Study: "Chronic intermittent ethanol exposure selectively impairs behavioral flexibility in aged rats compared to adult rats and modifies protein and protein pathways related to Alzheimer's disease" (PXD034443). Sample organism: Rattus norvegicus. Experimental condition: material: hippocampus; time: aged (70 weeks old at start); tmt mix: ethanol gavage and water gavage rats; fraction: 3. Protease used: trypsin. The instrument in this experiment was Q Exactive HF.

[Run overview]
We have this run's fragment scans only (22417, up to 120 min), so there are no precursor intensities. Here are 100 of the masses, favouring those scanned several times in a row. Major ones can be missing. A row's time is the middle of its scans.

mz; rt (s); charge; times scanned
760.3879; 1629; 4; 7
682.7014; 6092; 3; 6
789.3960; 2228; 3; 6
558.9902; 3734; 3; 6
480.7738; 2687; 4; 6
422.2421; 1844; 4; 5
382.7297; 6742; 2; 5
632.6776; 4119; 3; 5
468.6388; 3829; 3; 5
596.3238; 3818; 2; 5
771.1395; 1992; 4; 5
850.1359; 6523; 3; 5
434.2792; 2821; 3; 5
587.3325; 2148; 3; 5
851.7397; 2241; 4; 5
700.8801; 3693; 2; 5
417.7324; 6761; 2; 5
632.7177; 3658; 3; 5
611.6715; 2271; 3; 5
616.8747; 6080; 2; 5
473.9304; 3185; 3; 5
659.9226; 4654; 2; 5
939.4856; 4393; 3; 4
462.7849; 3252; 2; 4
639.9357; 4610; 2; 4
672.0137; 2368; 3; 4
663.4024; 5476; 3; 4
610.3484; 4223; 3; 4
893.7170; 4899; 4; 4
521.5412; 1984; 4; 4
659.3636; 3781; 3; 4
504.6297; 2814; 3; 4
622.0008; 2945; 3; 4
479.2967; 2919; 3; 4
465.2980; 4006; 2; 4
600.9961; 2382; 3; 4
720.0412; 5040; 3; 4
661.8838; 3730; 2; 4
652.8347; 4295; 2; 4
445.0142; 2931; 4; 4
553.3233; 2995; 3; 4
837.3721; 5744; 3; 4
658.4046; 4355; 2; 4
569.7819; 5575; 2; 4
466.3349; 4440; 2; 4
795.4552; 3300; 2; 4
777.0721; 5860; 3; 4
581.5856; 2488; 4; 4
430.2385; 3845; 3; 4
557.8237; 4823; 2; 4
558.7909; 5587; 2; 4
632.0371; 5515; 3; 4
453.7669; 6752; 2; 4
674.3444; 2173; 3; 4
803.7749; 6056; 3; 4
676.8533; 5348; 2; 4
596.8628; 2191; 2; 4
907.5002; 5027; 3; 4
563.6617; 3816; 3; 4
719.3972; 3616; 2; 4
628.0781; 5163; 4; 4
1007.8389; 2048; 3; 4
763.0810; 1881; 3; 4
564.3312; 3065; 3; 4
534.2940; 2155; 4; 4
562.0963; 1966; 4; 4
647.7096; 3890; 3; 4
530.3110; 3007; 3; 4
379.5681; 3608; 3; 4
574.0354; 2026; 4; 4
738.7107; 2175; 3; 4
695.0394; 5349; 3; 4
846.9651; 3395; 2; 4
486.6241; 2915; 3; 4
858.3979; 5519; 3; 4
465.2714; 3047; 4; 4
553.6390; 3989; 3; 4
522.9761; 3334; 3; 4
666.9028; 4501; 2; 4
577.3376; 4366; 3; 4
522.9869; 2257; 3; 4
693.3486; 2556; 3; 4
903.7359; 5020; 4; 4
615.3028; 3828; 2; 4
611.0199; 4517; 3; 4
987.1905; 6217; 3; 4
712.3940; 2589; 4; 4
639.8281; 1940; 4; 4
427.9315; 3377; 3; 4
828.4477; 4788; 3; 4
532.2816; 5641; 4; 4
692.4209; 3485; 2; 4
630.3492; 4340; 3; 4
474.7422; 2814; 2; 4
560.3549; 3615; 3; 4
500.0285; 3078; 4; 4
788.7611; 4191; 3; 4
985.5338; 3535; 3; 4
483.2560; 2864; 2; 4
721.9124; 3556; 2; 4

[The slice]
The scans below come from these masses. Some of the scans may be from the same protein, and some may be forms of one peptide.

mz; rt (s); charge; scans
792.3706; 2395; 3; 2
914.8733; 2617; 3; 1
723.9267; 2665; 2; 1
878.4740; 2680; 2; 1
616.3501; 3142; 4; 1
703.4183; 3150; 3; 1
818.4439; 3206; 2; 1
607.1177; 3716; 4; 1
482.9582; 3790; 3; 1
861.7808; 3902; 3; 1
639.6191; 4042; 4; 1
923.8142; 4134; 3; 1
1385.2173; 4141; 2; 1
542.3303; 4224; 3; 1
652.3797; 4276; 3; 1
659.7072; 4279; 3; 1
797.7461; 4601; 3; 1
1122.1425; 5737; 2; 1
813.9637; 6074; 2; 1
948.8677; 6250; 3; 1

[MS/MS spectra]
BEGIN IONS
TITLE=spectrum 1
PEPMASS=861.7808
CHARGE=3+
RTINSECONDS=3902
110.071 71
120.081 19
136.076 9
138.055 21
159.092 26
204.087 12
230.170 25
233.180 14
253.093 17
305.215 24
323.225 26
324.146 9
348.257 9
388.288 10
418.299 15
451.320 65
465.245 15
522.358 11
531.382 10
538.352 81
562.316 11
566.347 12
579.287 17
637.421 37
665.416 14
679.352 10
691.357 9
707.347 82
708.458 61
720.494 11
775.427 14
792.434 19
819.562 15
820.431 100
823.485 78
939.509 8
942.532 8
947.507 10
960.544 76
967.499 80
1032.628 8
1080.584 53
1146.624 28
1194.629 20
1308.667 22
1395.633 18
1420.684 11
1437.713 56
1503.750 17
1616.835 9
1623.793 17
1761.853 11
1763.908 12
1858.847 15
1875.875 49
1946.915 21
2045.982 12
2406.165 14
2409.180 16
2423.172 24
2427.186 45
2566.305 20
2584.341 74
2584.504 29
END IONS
Best hit: [TMTpro]-C[Carbamidomethyl]NQIFINNEWHDAVSK[TMTpro] (confidence 99%)
Explained peaks:
* 451.32 = y1+
* 538.35 = y2+
* 637.42 = y3+
* 708.46 = y4+
* 823.49 = y5+
* 960.54 = y6+
* 1146.62 = y7+
* 1503.75 = y10+
* 1616.84 = y11+
* 1763.91 = y12+
* 465.25 = b1+
* 579.29 = b2+
* 707.35 = b3+
* 820.43 = b4+
* 967.50 = b5+
* 1080.58 = b6+
* 1194.63 = b7+
* 1308.67 = b8+
* 1437.71 = b9+
* 1623.79 = b10+
* 1875.88 = b12+
* 1946.92 = b13+
* 2045.98 = b14+
* 942.53 = y6-H2O+
* 1420.68 = b9-NH3+
* 1858.85 = b12-NH3+
* 679.35 = a3+
* 792.43 = a4+
* 939.51 = a5+
* 253.09 = int(HD)
* 324.15 = int(WH)
* 110.07 = imm(H)
* 120.08 = imm(F)
* 159.09 = imm(W)
* 305.22 = whole tag

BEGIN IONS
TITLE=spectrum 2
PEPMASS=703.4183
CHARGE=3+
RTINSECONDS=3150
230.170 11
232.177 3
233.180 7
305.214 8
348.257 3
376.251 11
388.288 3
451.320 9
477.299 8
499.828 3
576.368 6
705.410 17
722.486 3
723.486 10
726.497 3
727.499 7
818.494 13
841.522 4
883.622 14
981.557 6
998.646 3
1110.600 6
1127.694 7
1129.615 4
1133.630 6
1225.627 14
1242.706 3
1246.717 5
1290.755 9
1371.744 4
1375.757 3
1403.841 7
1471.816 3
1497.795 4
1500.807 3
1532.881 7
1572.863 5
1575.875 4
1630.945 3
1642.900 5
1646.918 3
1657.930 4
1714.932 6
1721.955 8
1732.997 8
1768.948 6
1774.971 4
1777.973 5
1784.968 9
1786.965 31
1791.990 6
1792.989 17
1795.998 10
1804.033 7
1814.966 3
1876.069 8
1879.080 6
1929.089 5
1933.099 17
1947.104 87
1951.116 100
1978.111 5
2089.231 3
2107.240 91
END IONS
Best hit: [TMTpro]-ATVELYEDK[TMTpro]K[TMTpro] (confidence 99%)
Explained peaks:
* 451.32 = y1+
* 883.62 = y2+
* 998.65 = y3+
* 499.83 = y3++
* 1127.69 = y4+
* 1290.76 = y5+
* 1403.84 = y6+
* 1532.88 = y7+
* 1733.00 = y9+
* 376.25 = b1+
* 477.30 = b2+
* 576.37 = b3+
* 705.41 = b4+
* 818.49 = b5+
* 981.56 = b6+
* 1110.60 = b7+
* 1225.63 = b8+
* 1657.93 = b9+
* 348.26 = a1+
* 305.21 = whole tag

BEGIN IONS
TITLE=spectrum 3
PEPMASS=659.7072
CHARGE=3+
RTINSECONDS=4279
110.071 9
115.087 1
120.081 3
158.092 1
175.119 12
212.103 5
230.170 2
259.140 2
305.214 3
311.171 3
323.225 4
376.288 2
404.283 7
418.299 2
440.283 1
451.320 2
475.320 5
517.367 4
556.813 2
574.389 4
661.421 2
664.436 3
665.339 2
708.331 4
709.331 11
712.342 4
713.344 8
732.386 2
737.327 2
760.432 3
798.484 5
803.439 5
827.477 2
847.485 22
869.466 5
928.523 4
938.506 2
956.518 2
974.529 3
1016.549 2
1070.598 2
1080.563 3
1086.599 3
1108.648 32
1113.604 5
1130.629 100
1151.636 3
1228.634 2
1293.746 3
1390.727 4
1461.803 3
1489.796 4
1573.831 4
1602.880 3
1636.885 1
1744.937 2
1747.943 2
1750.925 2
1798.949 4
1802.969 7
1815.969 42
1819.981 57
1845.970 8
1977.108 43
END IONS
Best hit: [TMTpro]-VAVSADPNVPNVIVTR + a sodium ion in place of a proton (+21.982 Da) (site open) (confidence 90%)
Explained peaks:
* 175.12 = y1+
* 798.48 = y7+
* 1108.65 = y10+
* 1573.83 = y15+
* 404.28 = b1+
* 475.32 = b2+
* 574.39 = b3+
* 661.42 = b4+
* 869.47 = b6+
* 1080.56 = b8+
* 1390.73 = b11+
* 1489.80 = b12+
* 1602.88 = b13+
* 158.09 = y1-NH3+
* 259.14 = y2-NH3+
* 1228.63 = y11-NH3+
* 376.29 = a1+
* 1461.80 = a12+
* 1977.11 = precursor+
* 311.17 = int(PNV)
* 305.21 = whole tag

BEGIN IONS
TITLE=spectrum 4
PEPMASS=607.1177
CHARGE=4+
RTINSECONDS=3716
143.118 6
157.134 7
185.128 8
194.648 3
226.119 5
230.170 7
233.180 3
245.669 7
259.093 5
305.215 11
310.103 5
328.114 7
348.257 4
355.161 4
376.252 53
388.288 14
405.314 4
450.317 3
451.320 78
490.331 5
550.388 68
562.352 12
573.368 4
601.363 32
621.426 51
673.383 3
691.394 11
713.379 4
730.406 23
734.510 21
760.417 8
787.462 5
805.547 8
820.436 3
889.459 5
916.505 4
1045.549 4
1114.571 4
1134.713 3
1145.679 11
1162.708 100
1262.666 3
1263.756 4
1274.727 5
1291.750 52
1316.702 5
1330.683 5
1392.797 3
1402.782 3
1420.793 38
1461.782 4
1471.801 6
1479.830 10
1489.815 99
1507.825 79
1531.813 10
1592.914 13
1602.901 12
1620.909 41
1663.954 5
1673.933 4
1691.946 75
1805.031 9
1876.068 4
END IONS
Best hit: [TMTpro]-APQEK[TMTpro]EESLALAVK[TMTpro] (confidence 99%)
Explained peaks:
* 451.32 = y1+
* 550.39 = y2+
* 621.43 = y3+
* 734.51 = y4+
* 805.55 = y5+
* 1134.71 = y8+
* 1263.76 = y9+
* 376.25 = b1+
* 601.36 = b3+
* 730.41 = b4+
* 1162.71 = b5+
* 1291.75 = b6+
* 1420.79 = b7+
* 1507.83 = b8+
* 1620.91 = b9+
* 1691.95 = b10+
* 1805.03 = b11+
* 1876.07 = b12+
* 713.38 = b4-NH3+
* 1145.68 = b5-NH3+
* 1274.73 = b6-NH3+
* 1402.78 = b7-H2O+
* 1489.82 = b8-H2O+
* 1602.90 = b9-H2O+
* 1673.93 = b10-H2O+
* 348.26 = a1+
* 573.37 = a3+
* 1392.80 = a7+
* 1479.83 = a8+
* 1592.91 = a9+
* 1663.95 = a10+
* 157.13 = int(LA-CO)
* 185.13 = int(LA)
* 226.12 = int(PQ)
* 259.09 = int(EE)
* 355.16 = int(PQE)
* 562.35 = int(EK[TMTpro])
* 673.38 = int(EK[TMTpro]E-H2O)
* 691.39 = int(EK[TMTpro]E)
* 787.46 = int(PQEK[TMTpro])
* 820.44 = int(EK[TMTpro]EE)
* 916.51 = int(PQEK[TMTpro]E)
* 1045.55 = int(PQEK[TMTpro]EE)
* 305.22 = whole tag

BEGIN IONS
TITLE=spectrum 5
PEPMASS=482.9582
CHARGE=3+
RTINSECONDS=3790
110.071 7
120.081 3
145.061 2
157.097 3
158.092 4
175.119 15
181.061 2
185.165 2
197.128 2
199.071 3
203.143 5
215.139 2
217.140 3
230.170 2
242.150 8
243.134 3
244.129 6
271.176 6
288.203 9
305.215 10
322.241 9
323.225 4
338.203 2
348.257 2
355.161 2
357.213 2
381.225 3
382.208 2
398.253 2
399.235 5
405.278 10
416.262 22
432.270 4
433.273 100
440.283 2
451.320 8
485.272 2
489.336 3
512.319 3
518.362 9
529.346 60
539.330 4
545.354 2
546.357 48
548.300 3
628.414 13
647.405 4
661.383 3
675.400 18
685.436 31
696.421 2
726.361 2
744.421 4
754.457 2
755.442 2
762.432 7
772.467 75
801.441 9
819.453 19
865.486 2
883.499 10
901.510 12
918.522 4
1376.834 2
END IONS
Best hit: [TMTpro]-QLESGVLQIR (confidence 99%)
Explained peaks:
* 175.12 = y1+
* 288.20 = y2+
* 416.26 = y3+
* 529.35 = y4+
* 628.41 = y5+
* 685.44 = y6+
* 772.47 = y7+
* 901.51 = y8+
* 433.27 = b1+
* 546.36 = b2+
* 675.40 = b3+
* 762.43 = b4+
* 819.45 = b5+
* 918.52 = b6+
* 158.09 = y1-NH3+
* 271.18 = y2-NH3+
* 398.25 = y3-H2O+
* 399.24 = y3-NH3+
* 512.32 = y4-NH3+
* 754.46 = y7-H2O+
* 755.44 = y7-NH3+
* 883.50 = y8-H2O+
* 744.42 = b4-H2O+
* 801.44 = b5-H2O+
* 405.28 = a1+
* 518.36 = a2+
* 647.41 = a3+
* 145.06 = int(SG)
* 157.10 = int(GV)
* 215.14 = int(LE-CO)
* 242.15 = int(LQ)
* 243.13 = int(LE)
* 244.13 = int(SGV)
* 357.21 = int(SGVL)
* 305.22 = whole tag

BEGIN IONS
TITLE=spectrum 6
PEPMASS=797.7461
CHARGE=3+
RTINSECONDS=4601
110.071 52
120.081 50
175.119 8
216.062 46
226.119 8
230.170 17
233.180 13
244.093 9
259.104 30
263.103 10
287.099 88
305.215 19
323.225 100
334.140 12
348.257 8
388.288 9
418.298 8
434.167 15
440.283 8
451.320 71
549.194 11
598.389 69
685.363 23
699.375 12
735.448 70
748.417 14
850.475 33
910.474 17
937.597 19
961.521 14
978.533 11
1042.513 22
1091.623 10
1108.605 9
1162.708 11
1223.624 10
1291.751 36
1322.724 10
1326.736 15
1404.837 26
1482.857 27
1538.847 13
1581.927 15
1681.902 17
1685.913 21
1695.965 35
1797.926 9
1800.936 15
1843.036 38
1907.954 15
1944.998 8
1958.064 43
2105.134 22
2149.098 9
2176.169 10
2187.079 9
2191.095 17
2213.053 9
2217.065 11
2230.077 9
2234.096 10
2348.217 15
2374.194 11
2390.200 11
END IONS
Best hit: unidentified

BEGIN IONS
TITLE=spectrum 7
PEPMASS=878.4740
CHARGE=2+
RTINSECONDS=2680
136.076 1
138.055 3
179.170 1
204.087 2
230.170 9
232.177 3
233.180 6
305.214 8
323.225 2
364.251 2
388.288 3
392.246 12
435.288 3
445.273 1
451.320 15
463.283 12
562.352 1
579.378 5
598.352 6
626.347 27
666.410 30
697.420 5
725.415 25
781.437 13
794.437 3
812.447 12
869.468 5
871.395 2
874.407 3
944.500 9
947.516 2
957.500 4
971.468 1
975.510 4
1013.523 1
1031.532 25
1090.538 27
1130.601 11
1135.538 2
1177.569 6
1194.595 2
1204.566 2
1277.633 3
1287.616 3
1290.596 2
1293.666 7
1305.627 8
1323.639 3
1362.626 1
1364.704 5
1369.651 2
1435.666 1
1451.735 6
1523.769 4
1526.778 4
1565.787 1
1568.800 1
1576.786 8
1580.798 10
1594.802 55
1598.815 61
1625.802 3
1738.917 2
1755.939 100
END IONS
Best hit: [TMTpro]-SAYVSYDSQK[TMTpro] (confidence 99%)
Explained peaks:
* 451.32 = y1+
* 579.38 = y2+
* 666.41 = y3+
* 781.44 = y4+
* 944.50 = y5+
* 1031.53 = y6+
* 1130.60 = y7+
* 1293.67 = y8+
* 1364.70 = y9+
* 392.25 = b1+
* 463.28 = b2+
* 626.35 = b3+
* 725.42 = b4+
* 812.45 = b5+
* 975.51 = b6+
* 1090.54 = b7+
* 1177.57 = b8+
* 1305.63 = b9+
* 562.35 = y2-NH3+
* 1013.52 = y6-H2O+
* 445.27 = b2-H2O+
* 794.44 = b5-H2O+
* 957.50 = b6-H2O+
* 1287.62 = b9-H2O+
* 364.25 = a1+
* 435.29 = a2+
* 598.35 = a3+
* 697.42 = a4+
* 947.52 = a6+
* 1277.63 = a9+
* 869.47 = precursor-H2O++
* 1755.94 = precursor+
* 136.08 = imm(Y)
* 305.21 = whole tag

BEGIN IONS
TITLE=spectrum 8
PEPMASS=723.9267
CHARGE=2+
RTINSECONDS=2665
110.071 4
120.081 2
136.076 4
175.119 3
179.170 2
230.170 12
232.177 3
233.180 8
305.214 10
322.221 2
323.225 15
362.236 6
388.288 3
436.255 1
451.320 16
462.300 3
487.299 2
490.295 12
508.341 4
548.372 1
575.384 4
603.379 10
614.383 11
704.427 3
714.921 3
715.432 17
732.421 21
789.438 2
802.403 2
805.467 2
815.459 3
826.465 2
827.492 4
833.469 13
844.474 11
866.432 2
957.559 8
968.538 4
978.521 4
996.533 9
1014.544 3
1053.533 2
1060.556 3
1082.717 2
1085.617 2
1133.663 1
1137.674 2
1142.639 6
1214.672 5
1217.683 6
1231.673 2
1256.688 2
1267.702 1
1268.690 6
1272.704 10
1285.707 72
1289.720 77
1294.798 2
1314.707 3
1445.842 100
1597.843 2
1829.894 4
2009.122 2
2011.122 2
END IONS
Best hit: [TMTpro]-GQLETYK[TMTpro] (confidence 99%)
Explained peaks:
* 451.32 = y1+
* 614.38 = y2+
* 715.43 = y3+
* 844.47 = y4+
* 957.56 = y5+
* 1085.62 = y6+
* 362.24 = b1+
* 490.30 = b2+
* 603.38 = b3+
* 732.42 = b4+
* 833.47 = b5+
* 996.53 = b6+
* 826.47 = y4-H2O+
* 815.46 = b5-H2O+
* 978.52 = b6-H2O+
* 462.30 = a2+
* 575.38 = a3+
* 704.43 = a4+
* 968.54 = a6+
* 714.92 = precursor-H2O++
* 136.08 = imm(Y)
* 305.21 = whole tag

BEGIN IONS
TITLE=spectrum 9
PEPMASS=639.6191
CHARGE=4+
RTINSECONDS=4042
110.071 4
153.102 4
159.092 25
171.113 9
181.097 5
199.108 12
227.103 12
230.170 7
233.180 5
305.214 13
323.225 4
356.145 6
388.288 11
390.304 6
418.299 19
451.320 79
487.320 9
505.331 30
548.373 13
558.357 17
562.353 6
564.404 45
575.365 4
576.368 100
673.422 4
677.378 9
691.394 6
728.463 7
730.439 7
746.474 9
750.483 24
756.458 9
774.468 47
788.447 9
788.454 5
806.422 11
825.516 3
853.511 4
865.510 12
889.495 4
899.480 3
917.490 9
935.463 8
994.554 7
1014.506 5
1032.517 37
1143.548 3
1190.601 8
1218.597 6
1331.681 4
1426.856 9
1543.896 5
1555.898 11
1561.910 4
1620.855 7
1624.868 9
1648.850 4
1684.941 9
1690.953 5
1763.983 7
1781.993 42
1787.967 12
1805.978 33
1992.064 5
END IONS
Best hit: [TMTpro]-ISAPTPEEK[TMTpro]EDWIK[TMTpro] (confidence 99%)
Explained peaks:
* 451.32 = y1+
* 564.40 = y2+
* 750.48 = y3+
* 865.51 = y4+
* 994.55 = y5+
* 1426.86 = y6+
* 1555.90 = y7+
* 1684.94 = y8+
* 1781.99 = y9+
* 418.30 = b1+
* 505.33 = b2+
* 576.37 = b3+
* 673.42 = b4+
* 774.47 = b5+
* 1561.91 = b9+
* 1690.95 = b10+
* 1805.98 = b11+
* 1992.06 = b12+
* 1763.98 = y9-H2O+
* 487.32 = b2-H2O+
* 558.36 = b3-H2O+
* 756.46 = b5-H2O+
* 853.51 = b6-H2O+
* 1543.90 = b9-H2O+
* 1787.97 = b11-H2O+
* 390.30 = a1+
* 548.37 = a3+
* 746.47 = a5+
* 171.11 = int(PT-CO)
* 181.10 = int(PT-H2O)
* 199.11 = int(PT)
* 227.10 = int(PE)
* 356.15 = int(PEE)
* 562.35 = int(EK[TMTpro])
* 677.38 = int(K[TMTpro]ED)
* 691.39 = int(EEK[TMTpro])
* 788.45 = int(PEEK[TMTpro])
* 806.42 = int(EK[TMTpro]ED)
* 917.49 = int(PEEK[TMTpro]E)
* 1032.52 = int(PEEK[TMTpro]ED)
* 159.09 = imm(W)
* 305.21 = whole tag

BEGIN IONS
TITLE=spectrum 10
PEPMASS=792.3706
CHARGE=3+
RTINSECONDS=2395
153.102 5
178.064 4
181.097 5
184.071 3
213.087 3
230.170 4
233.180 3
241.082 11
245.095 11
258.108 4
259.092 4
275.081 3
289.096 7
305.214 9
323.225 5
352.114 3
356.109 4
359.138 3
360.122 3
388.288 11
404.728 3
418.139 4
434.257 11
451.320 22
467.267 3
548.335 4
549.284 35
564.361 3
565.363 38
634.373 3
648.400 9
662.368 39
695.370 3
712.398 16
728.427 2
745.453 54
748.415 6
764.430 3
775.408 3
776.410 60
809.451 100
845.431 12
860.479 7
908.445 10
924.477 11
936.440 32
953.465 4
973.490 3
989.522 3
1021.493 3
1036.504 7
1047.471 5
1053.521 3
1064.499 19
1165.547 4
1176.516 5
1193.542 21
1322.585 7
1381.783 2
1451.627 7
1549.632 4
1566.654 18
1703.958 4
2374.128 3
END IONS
Best hit: [TMTpro]-EDLNC[Carbamidomethyl]QEEEDPM[Oxidation]NK[TMTpro] (confidence 99%)
Explained peaks:
* 451.32 = y1+
* 565.36 = y2+
* 712.40 = y3+
* 809.45 = y4+
* 924.48 = y5+
* 1053.52 = y6+
* 434.26 = b1+
* 549.28 = b2+
* 662.37 = b3+
* 776.41 = b4+
* 936.44 = b5+
* 1064.50 = b6+
* 1193.54 = b7+
* 1322.59 = b8+
* 1451.63 = b9+
* 1566.65 = b10+
* 548.34 = y2-NH3+
* 648.40 = y3-CH4SO+
* 695.37 = y3-NH3+
* 745.45 = y4-CH4SO+
* 860.48 = y5-CH4SO+
* 989.52 = y6-CH4SO+
* 1165.55 = y7-NH3+
* 1047.47 = b6-NH3+
* 1176.52 = b7-NH3+
* 1549.63 = b10-NH3+
* 634.37 = a3+
* 748.42 = a4+
* 908.45 = a5+
* 1036.50 = a6+
* 213.09 = int(DP)
* 241.08 = int(EE-H2O)
* 245.10 = int(PM[Oxidation])
* 258.11 = int(QE)
* 259.09 = int(EE)
* 275.08 = int(NC[Carbamidomethyl])
* 289.10 = int(C[Carbamidomethyl]Q)
* 359.14 = int(PM[Oxidation]N)
* 360.12 = int(DPM[Oxidation])
* 418.14 = int(C[Carbamidomethyl]QE)
* 305.21 = whole tag

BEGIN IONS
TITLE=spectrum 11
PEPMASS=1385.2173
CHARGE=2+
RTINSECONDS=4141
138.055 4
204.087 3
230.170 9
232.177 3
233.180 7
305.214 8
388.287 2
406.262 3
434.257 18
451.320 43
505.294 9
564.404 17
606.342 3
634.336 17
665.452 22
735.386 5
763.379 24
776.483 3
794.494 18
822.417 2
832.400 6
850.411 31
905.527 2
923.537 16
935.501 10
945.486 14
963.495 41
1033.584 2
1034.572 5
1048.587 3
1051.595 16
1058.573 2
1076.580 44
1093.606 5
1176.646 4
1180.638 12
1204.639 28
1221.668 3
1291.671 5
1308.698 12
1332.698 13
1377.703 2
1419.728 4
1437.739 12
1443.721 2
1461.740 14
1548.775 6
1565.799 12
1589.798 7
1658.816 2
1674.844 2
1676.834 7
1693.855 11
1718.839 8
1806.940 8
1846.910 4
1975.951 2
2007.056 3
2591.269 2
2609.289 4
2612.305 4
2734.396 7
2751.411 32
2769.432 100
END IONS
Best hit: [TMTpro]-EAEESLLQQEQEQEETLK[TMTpro] (confidence 99%)
Explained peaks:
* 451.32 = y1+
* 564.40 = y2+
* 665.45 = y3+
* 794.49 = y4+
* 923.54 = y5+
* 1051.60 = y6+
* 1180.64 = y7+
* 1308.70 = y8+
* 1437.74 = y9+
* 1565.80 = y10+
* 1693.86 = y11+
* 1806.94 = y12+
* 2007.06 = y14+
* 434.26 = b1+
* 505.29 = b2+
* 634.34 = b3+
* 763.38 = b4+
* 850.41 = b5+
* 963.50 = b6+
* 1076.58 = b7+
* 1204.64 = b8+
* 1332.70 = b9+
* 1461.74 = b10+
* 1589.80 = b11+
* 1718.84 = b12+
* 1846.91 = b13+
* 1975.95 = b14+
* 776.48 = y4-H2O+
* 905.53 = y5-H2O+
* 1033.58 = y6-H2O+
* 1034.57 = y6-NH3+
* 1291.67 = y8-NH3+
* 1419.73 = y9-H2O+
* 1548.78 = y10-NH3+
* 1676.83 = y11-NH3+
* 832.40 = b5-H2O+
* 945.49 = b6-H2O+
* 1058.57 = b7-H2O+
* 1443.72 = b10-H2O+
* 406.26 = a1+
* 606.34 = a3+
* 735.39 = a4+
* 822.42 = a5+
* 935.50 = a6+
* 1048.59 = a7+
* 1176.65 = a8+
* 2769.43 = precursor+
* 305.21 = whole tag

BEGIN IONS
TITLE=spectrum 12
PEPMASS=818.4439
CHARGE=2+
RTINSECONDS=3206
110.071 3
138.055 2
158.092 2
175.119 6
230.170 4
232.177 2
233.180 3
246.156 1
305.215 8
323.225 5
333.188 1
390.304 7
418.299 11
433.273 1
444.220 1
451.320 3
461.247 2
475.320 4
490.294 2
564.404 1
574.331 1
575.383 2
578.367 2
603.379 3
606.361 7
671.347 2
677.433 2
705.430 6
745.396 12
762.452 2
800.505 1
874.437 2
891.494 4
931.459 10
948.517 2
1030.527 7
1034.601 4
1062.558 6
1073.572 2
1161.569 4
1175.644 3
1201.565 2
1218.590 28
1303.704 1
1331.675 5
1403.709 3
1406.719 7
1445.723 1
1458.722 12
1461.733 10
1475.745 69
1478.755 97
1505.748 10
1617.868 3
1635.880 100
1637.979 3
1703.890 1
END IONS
Best hit: [TMTpro]-IGMVGEGNIQSAR (confidence 99%)
Explained peaks:
* 175.12 = y1+
* 246.16 = y2+
* 333.19 = y3+
* 461.25 = y4+
* 574.33 = y5+
* 745.40 = y7+
* 874.44 = y8+
* 931.46 = y9+
* 1030.53 = y10+
* 1161.57 = y11+
* 1218.59 = y12+
* 418.30 = b1+
* 475.32 = b2+
* 606.36 = b3+
* 705.43 = b4+
* 762.45 = b5+
* 891.49 = b6+
* 948.52 = b7+
* 1062.56 = b8+
* 1175.64 = b9+
* 1303.70 = b10+
* 158.09 = y1-NH3+
* 444.22 = y4-NH3+
* 671.35 = y6-NH3+
* 1201.57 = y12-NH3+
* 390.30 = a1+
* 578.37 = a3+
* 677.43 = a4+
* 1635.88 = precursor+
* 305.22 = whole tag

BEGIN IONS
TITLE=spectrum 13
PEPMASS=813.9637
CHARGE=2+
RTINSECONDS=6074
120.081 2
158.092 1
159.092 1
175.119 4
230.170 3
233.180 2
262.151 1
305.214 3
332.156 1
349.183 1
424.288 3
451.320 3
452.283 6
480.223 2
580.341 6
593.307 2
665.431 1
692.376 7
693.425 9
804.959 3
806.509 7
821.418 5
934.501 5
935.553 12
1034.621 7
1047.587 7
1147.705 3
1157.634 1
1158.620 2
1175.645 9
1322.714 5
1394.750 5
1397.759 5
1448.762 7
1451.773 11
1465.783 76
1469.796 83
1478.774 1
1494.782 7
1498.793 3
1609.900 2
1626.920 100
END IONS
Best hit: [TMTpro]-FQLIEVLMSSR (confidence 99%)
Explained peaks:
* 175.12 = y1+
* 262.15 = y2+
* 349.18 = y3+
* 480.22 = y4+
* 593.31 = y5+
* 692.38 = y6+
* 821.42 = y7+
* 934.50 = y8+
* 1047.59 = y9+
* 1175.65 = y10+
* 452.28 = b1+
* 580.34 = b2+
* 693.43 = b3+
* 806.51 = b4+
* 935.55 = b5+
* 1034.62 = b6+
* 1147.71 = b7+
* 158.09 = y1-NH3+
* 332.16 = y3-NH3+
* 1157.63 = y10-H2O+
* 1158.62 = y10-NH3+
* 424.29 = a1+
* 665.43 = a3+
* 804.96 = precursor-H2O++
* 1626.92 = precursor+
* 120.08 = imm(F)
* 305.21 = whole tag

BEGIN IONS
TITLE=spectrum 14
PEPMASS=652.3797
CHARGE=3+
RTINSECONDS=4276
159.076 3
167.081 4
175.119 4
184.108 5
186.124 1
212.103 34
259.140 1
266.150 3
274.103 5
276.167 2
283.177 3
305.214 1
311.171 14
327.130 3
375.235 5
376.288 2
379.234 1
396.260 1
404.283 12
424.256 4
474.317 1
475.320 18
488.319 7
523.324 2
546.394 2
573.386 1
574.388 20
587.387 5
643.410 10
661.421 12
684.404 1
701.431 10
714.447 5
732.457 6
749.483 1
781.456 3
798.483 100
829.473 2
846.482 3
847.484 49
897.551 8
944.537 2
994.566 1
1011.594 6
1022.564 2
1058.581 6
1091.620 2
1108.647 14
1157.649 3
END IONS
Against scan 3, this peptide measures about 21.98 Da lighter. Recurring here: that scan's b1+, b2+, b3+, b4+, y1+, y7+ and y10+. Moved by the same mass: that scan's b6+ to 847.48, b8+ to 1058.58.
Best hit: [TMTpro]-VAVSADPNVPNVIVTR (confidence 99%)
Explained peaks:
* 175.12 = y1+
* 276.17 = y2+
* 375.24 = y3+
* 488.32 = y4+
* 587.39 = y5+
* 701.43 = y6+
* 798.48 = y7+
* 897.55 = y8+
* 1011.59 = y9+
* 1108.65 = y10+
* 404.28 = b1+
* 475.32 = b2+
* 574.39 = b3+
* 661.42 = b4+
* 732.46 = b5+
* 847.48 = b6+
* 944.54 = b7+
* 1058.58 = b8+
* 1157.65 = b9+
* 259.14 = y2-NH3+
* 684.40 = y6-NH3+
* 781.46 = y7-NH3+
* 994.57 = y9-NH3+
* 1091.62 = y10-NH3+
* 643.41 = b4-H2O+
* 714.45 = b5-H2O+
* 829.47 = b6-H2O+
* 376.29 = a1+
* 546.39 = a3+
* 159.08 = int(SA)
* 184.11 = int(PN-CO)
* 212.10 = int(PN)
* 274.10 = int(SAD)
* 311.17 = int(PNV)
* 327.13 = int(DPN)
* 424.26 = int(PNVI)
* 523.32 = int(PNVIV)
* 305.21 = whole tag

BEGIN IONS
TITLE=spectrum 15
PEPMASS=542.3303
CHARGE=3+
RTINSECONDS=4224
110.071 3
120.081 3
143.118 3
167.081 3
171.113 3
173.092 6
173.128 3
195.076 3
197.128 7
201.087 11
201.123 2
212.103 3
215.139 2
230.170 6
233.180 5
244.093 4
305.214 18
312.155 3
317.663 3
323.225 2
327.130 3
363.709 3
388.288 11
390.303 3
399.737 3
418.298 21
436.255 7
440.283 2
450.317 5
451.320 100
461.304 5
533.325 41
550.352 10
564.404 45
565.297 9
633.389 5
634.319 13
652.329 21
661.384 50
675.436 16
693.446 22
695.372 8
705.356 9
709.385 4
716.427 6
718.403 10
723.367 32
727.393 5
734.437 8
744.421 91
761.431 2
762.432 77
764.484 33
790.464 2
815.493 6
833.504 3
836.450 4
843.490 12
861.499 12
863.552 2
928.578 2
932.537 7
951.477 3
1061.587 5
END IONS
Best hit: [TMTpro]-LDQTVAELK[TMTpro] (confidence 99%)
Explained peaks:
* 451.32 = y1+
* 564.40 = y2+
* 693.45 = y3+
* 764.48 = y4+
* 863.55 = y5+
* 418.30 = b1+
* 533.33 = b2+
* 661.38 = b3+
* 762.43 = b4+
* 861.50 = b5+
* 932.54 = b6+
* 1061.59 = b7+
* 675.44 = y3-H2O+
* 744.42 = b4-H2O+
* 843.49 = b5-H2O+
* 390.30 = a1+
* 633.39 = a3+
* 734.44 = a4+
* 833.50 = a5+
* 143.12 = int(VA-CO)
* 171.11 = int(VA)
* 173.09 = int(AE-CO)
* 173.13 = int(TV-CO)
* 201.09 = int(AE)
* 201.12 = int(TV)
* 244.09 = int(DQ)
* 305.21 = whole tag

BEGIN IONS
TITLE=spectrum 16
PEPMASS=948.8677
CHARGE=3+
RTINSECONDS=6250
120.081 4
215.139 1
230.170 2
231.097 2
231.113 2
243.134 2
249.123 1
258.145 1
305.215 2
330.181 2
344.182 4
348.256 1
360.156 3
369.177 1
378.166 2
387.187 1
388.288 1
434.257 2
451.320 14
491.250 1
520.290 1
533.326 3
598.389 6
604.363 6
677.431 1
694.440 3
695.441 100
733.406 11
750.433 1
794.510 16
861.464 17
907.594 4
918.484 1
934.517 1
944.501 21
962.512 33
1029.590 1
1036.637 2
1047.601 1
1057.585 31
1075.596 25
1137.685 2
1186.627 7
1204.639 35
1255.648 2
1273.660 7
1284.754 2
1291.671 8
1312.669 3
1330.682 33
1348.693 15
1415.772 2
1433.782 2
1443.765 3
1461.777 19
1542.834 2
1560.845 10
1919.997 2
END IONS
Best hit: [TMTpro]-EVAEQTLESGLVFTELVPFK[TMTpro] (confidence 99%)
Explained peaks:
* 451.32 = y1+
* 598.39 = y2+
* 695.44 = y3+
* 794.51 = y4+
* 907.59 = y5+
* 1036.64 = y6+
* 1137.69 = y7+
* 1284.75 = y8+
* 434.26 = b1+
* 533.33 = b2+
* 604.36 = b3+
* 733.41 = b4+
* 861.46 = b5+
* 962.51 = b6+
* 1075.60 = b7+
* 1204.64 = b8+
* 1291.67 = b9+
* 1348.69 = b10+
* 1461.78 = b11+
* 1560.85 = b12+
* 677.43 = y3-H2O+
* 1047.60 = y16-H2O++
* 944.50 = b6-H2O+
* 1057.59 = b7-H2O+
* 1186.63 = b8-H2O+
* 1273.66 = b9-H2O+
* 1330.68 = b10-H2O+
* 1443.77 = b11-H2O+
* 1542.83 = b12-H2O+
* 1920.00 = b15-H2O+
* 934.52 = a6+
* 1433.78 = a11+
* 215.14 = int(TL)
* 231.10 = int(TE)
* 231.11 = int(FT-H2O)
* 243.13 = int(LE)
* 249.12 = int(FT)
* 258.15 = int(SGL)
* 344.18 = int(TLE)
* 360.16 = int(FTE-H2O)
* 378.17 = int(FTE)
* 387.19 = int(LESG)
* 491.25 = int(FTEL)
* 120.08 = imm(F)
* 305.22 = whole tag

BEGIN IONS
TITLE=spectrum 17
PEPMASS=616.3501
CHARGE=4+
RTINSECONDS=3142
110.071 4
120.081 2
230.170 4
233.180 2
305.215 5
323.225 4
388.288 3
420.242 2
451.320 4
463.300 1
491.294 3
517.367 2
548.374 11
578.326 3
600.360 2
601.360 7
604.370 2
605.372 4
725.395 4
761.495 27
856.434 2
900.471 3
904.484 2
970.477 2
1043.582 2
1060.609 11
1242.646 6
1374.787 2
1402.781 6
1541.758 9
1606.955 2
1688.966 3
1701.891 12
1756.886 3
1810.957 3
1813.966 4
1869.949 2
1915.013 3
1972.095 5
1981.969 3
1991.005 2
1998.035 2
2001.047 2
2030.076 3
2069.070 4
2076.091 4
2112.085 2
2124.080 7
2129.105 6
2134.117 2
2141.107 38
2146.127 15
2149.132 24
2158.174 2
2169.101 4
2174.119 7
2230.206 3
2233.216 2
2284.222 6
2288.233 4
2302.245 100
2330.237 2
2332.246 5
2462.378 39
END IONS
Best hit: [TMTpro]-WSFMNK[TMTpro]PSDGRPK[TMTpro] (confidence 99%)
Explained peaks:
* 451.32 = y1+
* 548.37 = y2+
* 761.50 = y4+
* 1060.61 = y7+
* 1606.96 = y9+
* 1972.10 = y12+
* 491.29 = b1+
* 578.33 = b2+
* 725.40 = b3+
* 856.43 = b4+
* 970.48 = b5+
* 1402.78 = b6+
* 1701.89 = b9+
* 1915.01 = b11+
* 1043.58 = y7-NH3+
* 463.30 = a1+
* 1374.79 = a6+
* 2462.38 = precursor+
* 120.08 = imm(F)
* 305.22 = whole tag

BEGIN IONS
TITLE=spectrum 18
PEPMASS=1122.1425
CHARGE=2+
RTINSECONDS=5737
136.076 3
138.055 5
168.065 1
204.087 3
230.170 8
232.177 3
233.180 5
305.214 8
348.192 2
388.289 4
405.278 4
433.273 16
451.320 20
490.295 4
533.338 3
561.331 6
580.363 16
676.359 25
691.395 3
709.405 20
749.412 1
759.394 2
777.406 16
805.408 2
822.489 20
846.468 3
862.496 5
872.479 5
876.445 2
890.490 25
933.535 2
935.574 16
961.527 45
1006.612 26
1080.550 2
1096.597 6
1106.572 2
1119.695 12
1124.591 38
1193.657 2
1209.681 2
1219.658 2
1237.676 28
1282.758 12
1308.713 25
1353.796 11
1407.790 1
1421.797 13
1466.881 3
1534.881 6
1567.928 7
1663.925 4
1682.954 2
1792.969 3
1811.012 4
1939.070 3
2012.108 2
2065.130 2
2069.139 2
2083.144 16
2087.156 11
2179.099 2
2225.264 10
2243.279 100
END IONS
Best hit: [TMTpro]-QGADTLAYIALLEEK[TMTpro] (confidence 99%)
Explained peaks:
* 451.32 = y1+
* 580.36 = y2+
* 709.41 = y3+
* 822.49 = y4+
* 935.57 = y5+
* 1006.61 = y6+
* 1119.70 = y7+
* 1282.76 = y8+
* 1353.80 = y9+
* 1466.88 = y10+
* 1567.93 = y11+
* 1682.95 = y12+
* 1811.01 = y14+
* 433.27 = b1+
* 490.30 = b2+
* 561.33 = b3+
* 676.36 = b4+
* 777.41 = b5+
* 890.49 = b6+
* 961.53 = b7+
* 1124.59 = b8+
* 1237.68 = b9+
* 1308.71 = b10+
* 1421.80 = b11+
* 1534.88 = b12+
* 1663.93 = b13+
* 1792.97 = b14+
* 691.40 = y3-H2O+
* 759.39 = b5-H2O+
* 872.48 = b6-H2O+
* 1106.57 = b8-H2O+
* 1219.66 = b9-H2O+
* 405.28 = a1+
* 533.34 = a3+
* 749.41 = a5+
* 862.50 = a6+
* 933.54 = a7+
* 1096.60 = a8+
* 1209.68 = a9+
* 2243.28 = precursor+
* 348.19 = int(LAY)
* 136.08 = imm(Y)
* 305.21 = whole tag

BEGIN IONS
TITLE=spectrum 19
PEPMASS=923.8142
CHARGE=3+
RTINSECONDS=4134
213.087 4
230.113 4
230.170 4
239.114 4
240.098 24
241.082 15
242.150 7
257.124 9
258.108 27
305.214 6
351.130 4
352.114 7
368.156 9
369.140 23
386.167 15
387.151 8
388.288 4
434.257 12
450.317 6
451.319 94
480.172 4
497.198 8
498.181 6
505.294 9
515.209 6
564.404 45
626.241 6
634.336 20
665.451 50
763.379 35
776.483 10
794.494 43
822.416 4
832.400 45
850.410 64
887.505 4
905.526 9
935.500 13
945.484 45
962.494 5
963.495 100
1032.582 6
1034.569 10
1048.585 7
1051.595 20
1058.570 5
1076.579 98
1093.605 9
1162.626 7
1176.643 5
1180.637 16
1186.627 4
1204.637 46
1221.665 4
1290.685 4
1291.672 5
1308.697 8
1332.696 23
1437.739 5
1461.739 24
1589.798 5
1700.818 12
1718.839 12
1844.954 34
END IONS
The same neutral mass as scan 11, at another charge and at about the same time. The peaks in common include that scan's y1+, y2+, y3+, y4+, y6+, y7+, y8+ and y9+.
Best hit: [TMTpro]-EAEESLLQQEQEQEETLK[TMTpro] (confidence 99%)
Explained peaks:
* 451.32 = y1+
* 564.40 = y2+
* 665.45 = y3+
* 794.49 = y4+
* 1051.60 = y6+
* 1180.64 = y7+
* 1308.70 = y8+
* 1437.74 = y9+
* 434.26 = b1+
* 505.29 = b2+
* 634.34 = b3+
* 763.38 = b4+
* 850.41 = b5+
* 963.50 = b6+
* 1076.58 = b7+
* 1204.64 = b8+
* 1332.70 = b9+
* 1461.74 = b10+
* 1589.80 = b11+
* 1718.84 = b12+
* 776.48 = y4-H2O+
* 905.53 = y5-H2O+
* 1034.57 = y6-NH3+
* 1162.63 = y7-H2O+
* 1290.69 = y8-H2O+
* 1291.67 = y8-NH3+
* 832.40 = b5-H2O+
* 945.48 = b6-H2O+
* 1058.57 = b7-H2O+
* 1186.63 = b8-H2O+
* 1700.82 = b12-H2O+
* 822.42 = a5+
* 935.50 = a6+
* 1048.59 = a7+
* 1176.64 = a8+
* 230.11 = int(QE-CO)
* 240.10 = int(QE-H2O)
* 242.15 = int(LQ)
* 257.12 = int(QQ)
* 258.11 = int(QE)
* 368.16 = int(QQE-H2O)
* 369.14 = int(EQE-H2O)
* 386.17 = int(QQE)
* 387.15 = int(EQE)
* 515.21 = int(QEQE)
* 305.21 = whole tag

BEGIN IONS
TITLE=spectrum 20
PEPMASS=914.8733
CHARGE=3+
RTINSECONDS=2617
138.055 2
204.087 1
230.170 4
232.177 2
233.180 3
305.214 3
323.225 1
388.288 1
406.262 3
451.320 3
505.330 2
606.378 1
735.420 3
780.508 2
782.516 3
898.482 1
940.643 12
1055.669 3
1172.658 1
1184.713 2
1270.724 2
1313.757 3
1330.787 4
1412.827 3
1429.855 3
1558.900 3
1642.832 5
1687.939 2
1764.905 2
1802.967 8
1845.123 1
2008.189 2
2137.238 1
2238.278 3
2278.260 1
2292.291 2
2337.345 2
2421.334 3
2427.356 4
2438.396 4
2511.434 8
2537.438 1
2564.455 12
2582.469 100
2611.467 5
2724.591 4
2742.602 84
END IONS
Best hit: [TMTpro]-TVTEYK[TMTpro]VEEDGK[TMTpro]K[TMTpro] (confidence 99%)
Explained peaks:
* 451.32 = y1+
* 940.64 = y3+
* 1055.67 = y4+
* 1184.71 = y5+
* 1313.76 = y6+
* 1412.83 = y7+
* 1845.12 = y8+
* 2008.19 = y9+
* 2137.24 = y10+
* 2238.28 = y11+
* 2337.35 = y12+
* 406.26 = b1+
* 505.33 = b2+
* 606.38 = b3+
* 735.42 = b4+
* 898.48 = b5+
* 1330.79 = b6+
* 1429.86 = b7+
* 1558.90 = b8+
* 1687.94 = b9+
* 1802.97 = b10+
* 2292.29 = b12+
* 2742.60 = precursor+
* 305.21 = whole tag

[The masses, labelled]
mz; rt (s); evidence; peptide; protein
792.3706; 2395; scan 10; [TMTpro]-EDLNC[Carbamidomethyl]QEEEDPM[Oxidation]NK[TMTpro]; Eif3g
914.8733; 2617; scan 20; [TMTpro]-TVTEYK[TMTpro]VEEDGK[TMTpro]K[TMTpro]; Eif3g
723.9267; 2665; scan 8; [TMTpro]-GQLETYK[TMTpro]; Hook3
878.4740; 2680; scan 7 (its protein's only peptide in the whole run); [TMTpro]-SAYVSYDSQK[TMTpro]; Tmem106b (rests on one peptide)
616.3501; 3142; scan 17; [TMTpro]-WSFMNK[TMTpro]PSDGRPK[TMTpro]; Ndufv1
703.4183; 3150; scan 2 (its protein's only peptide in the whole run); [TMTpro]-ATVELYEDK[TMTpro]K[TMTpro]; Pdk3 (rests on one peptide)
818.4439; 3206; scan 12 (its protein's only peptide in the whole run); [TMTpro]-IGMVGEGNIQSAR; Sybu (rests on one peptide)
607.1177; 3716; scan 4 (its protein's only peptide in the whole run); [TMTpro]-APQEK[TMTpro]EESLALAVK[TMTpro]; Gsta4 (rests on one peptide)
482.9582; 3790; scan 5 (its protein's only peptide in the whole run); [TMTpro]-QLESGVLQIR; Robo1 (rests on one peptide)
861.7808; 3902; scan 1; [TMTpro]-C[Carbamidomethyl]NQIFINNEWHDAVSK[TMTpro]; Aldh2
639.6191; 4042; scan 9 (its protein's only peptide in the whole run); [TMTpro]-ISAPTPEEK[TMTpro]EDWIK[TMTpro]; Cyth1 (rests on one peptide)
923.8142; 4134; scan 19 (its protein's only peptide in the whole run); [TMTpro]-EAEESLLQQEQEQEETLK[TMTpro]; Gripap1 (rests on one peptide)
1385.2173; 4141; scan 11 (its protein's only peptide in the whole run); [TMTpro]-EAEESLLQQEQEQEETLK[TMTpro]; Gripap1 (rests on one peptide)
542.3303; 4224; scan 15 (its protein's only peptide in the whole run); [TMTpro]-LDQTVAELK[TMTpro]; Tbcel (rests on one peptide)
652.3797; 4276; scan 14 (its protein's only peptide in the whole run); [TMTpro]-VAVSADPNVPNVIVTR; Arhgdia (rests on one peptide)
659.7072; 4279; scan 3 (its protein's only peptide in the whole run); [TMTpro]-VAVSADPNVPNVIVTR with a sodium ion in place of a proton (+21.982 Da); the site is not settled; Arhgdia (rests on one peptide)
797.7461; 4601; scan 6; unassigned; -
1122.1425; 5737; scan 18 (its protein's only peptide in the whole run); [TMTpro]-QGADTLAYIALLEEK[TMTpro]; Mtx3 (rests on one peptide)
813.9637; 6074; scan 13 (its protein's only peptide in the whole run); [TMTpro]-FQLIEVLMSSR; Dgkq (rests on one peptide)
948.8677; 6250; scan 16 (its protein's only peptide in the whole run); [TMTpro]-EVAEQTLESGLVFTELVPFK[TMTpro]; Dnaaf9 (rests on one peptide)

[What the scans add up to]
- Scans 10 and 20: 2 peptides of Eukaryotic translation initiation factor 3 subunit G (Eif3g, Q5RK09). These scans cover residues 66-78 and 135-148 of its 320 residues.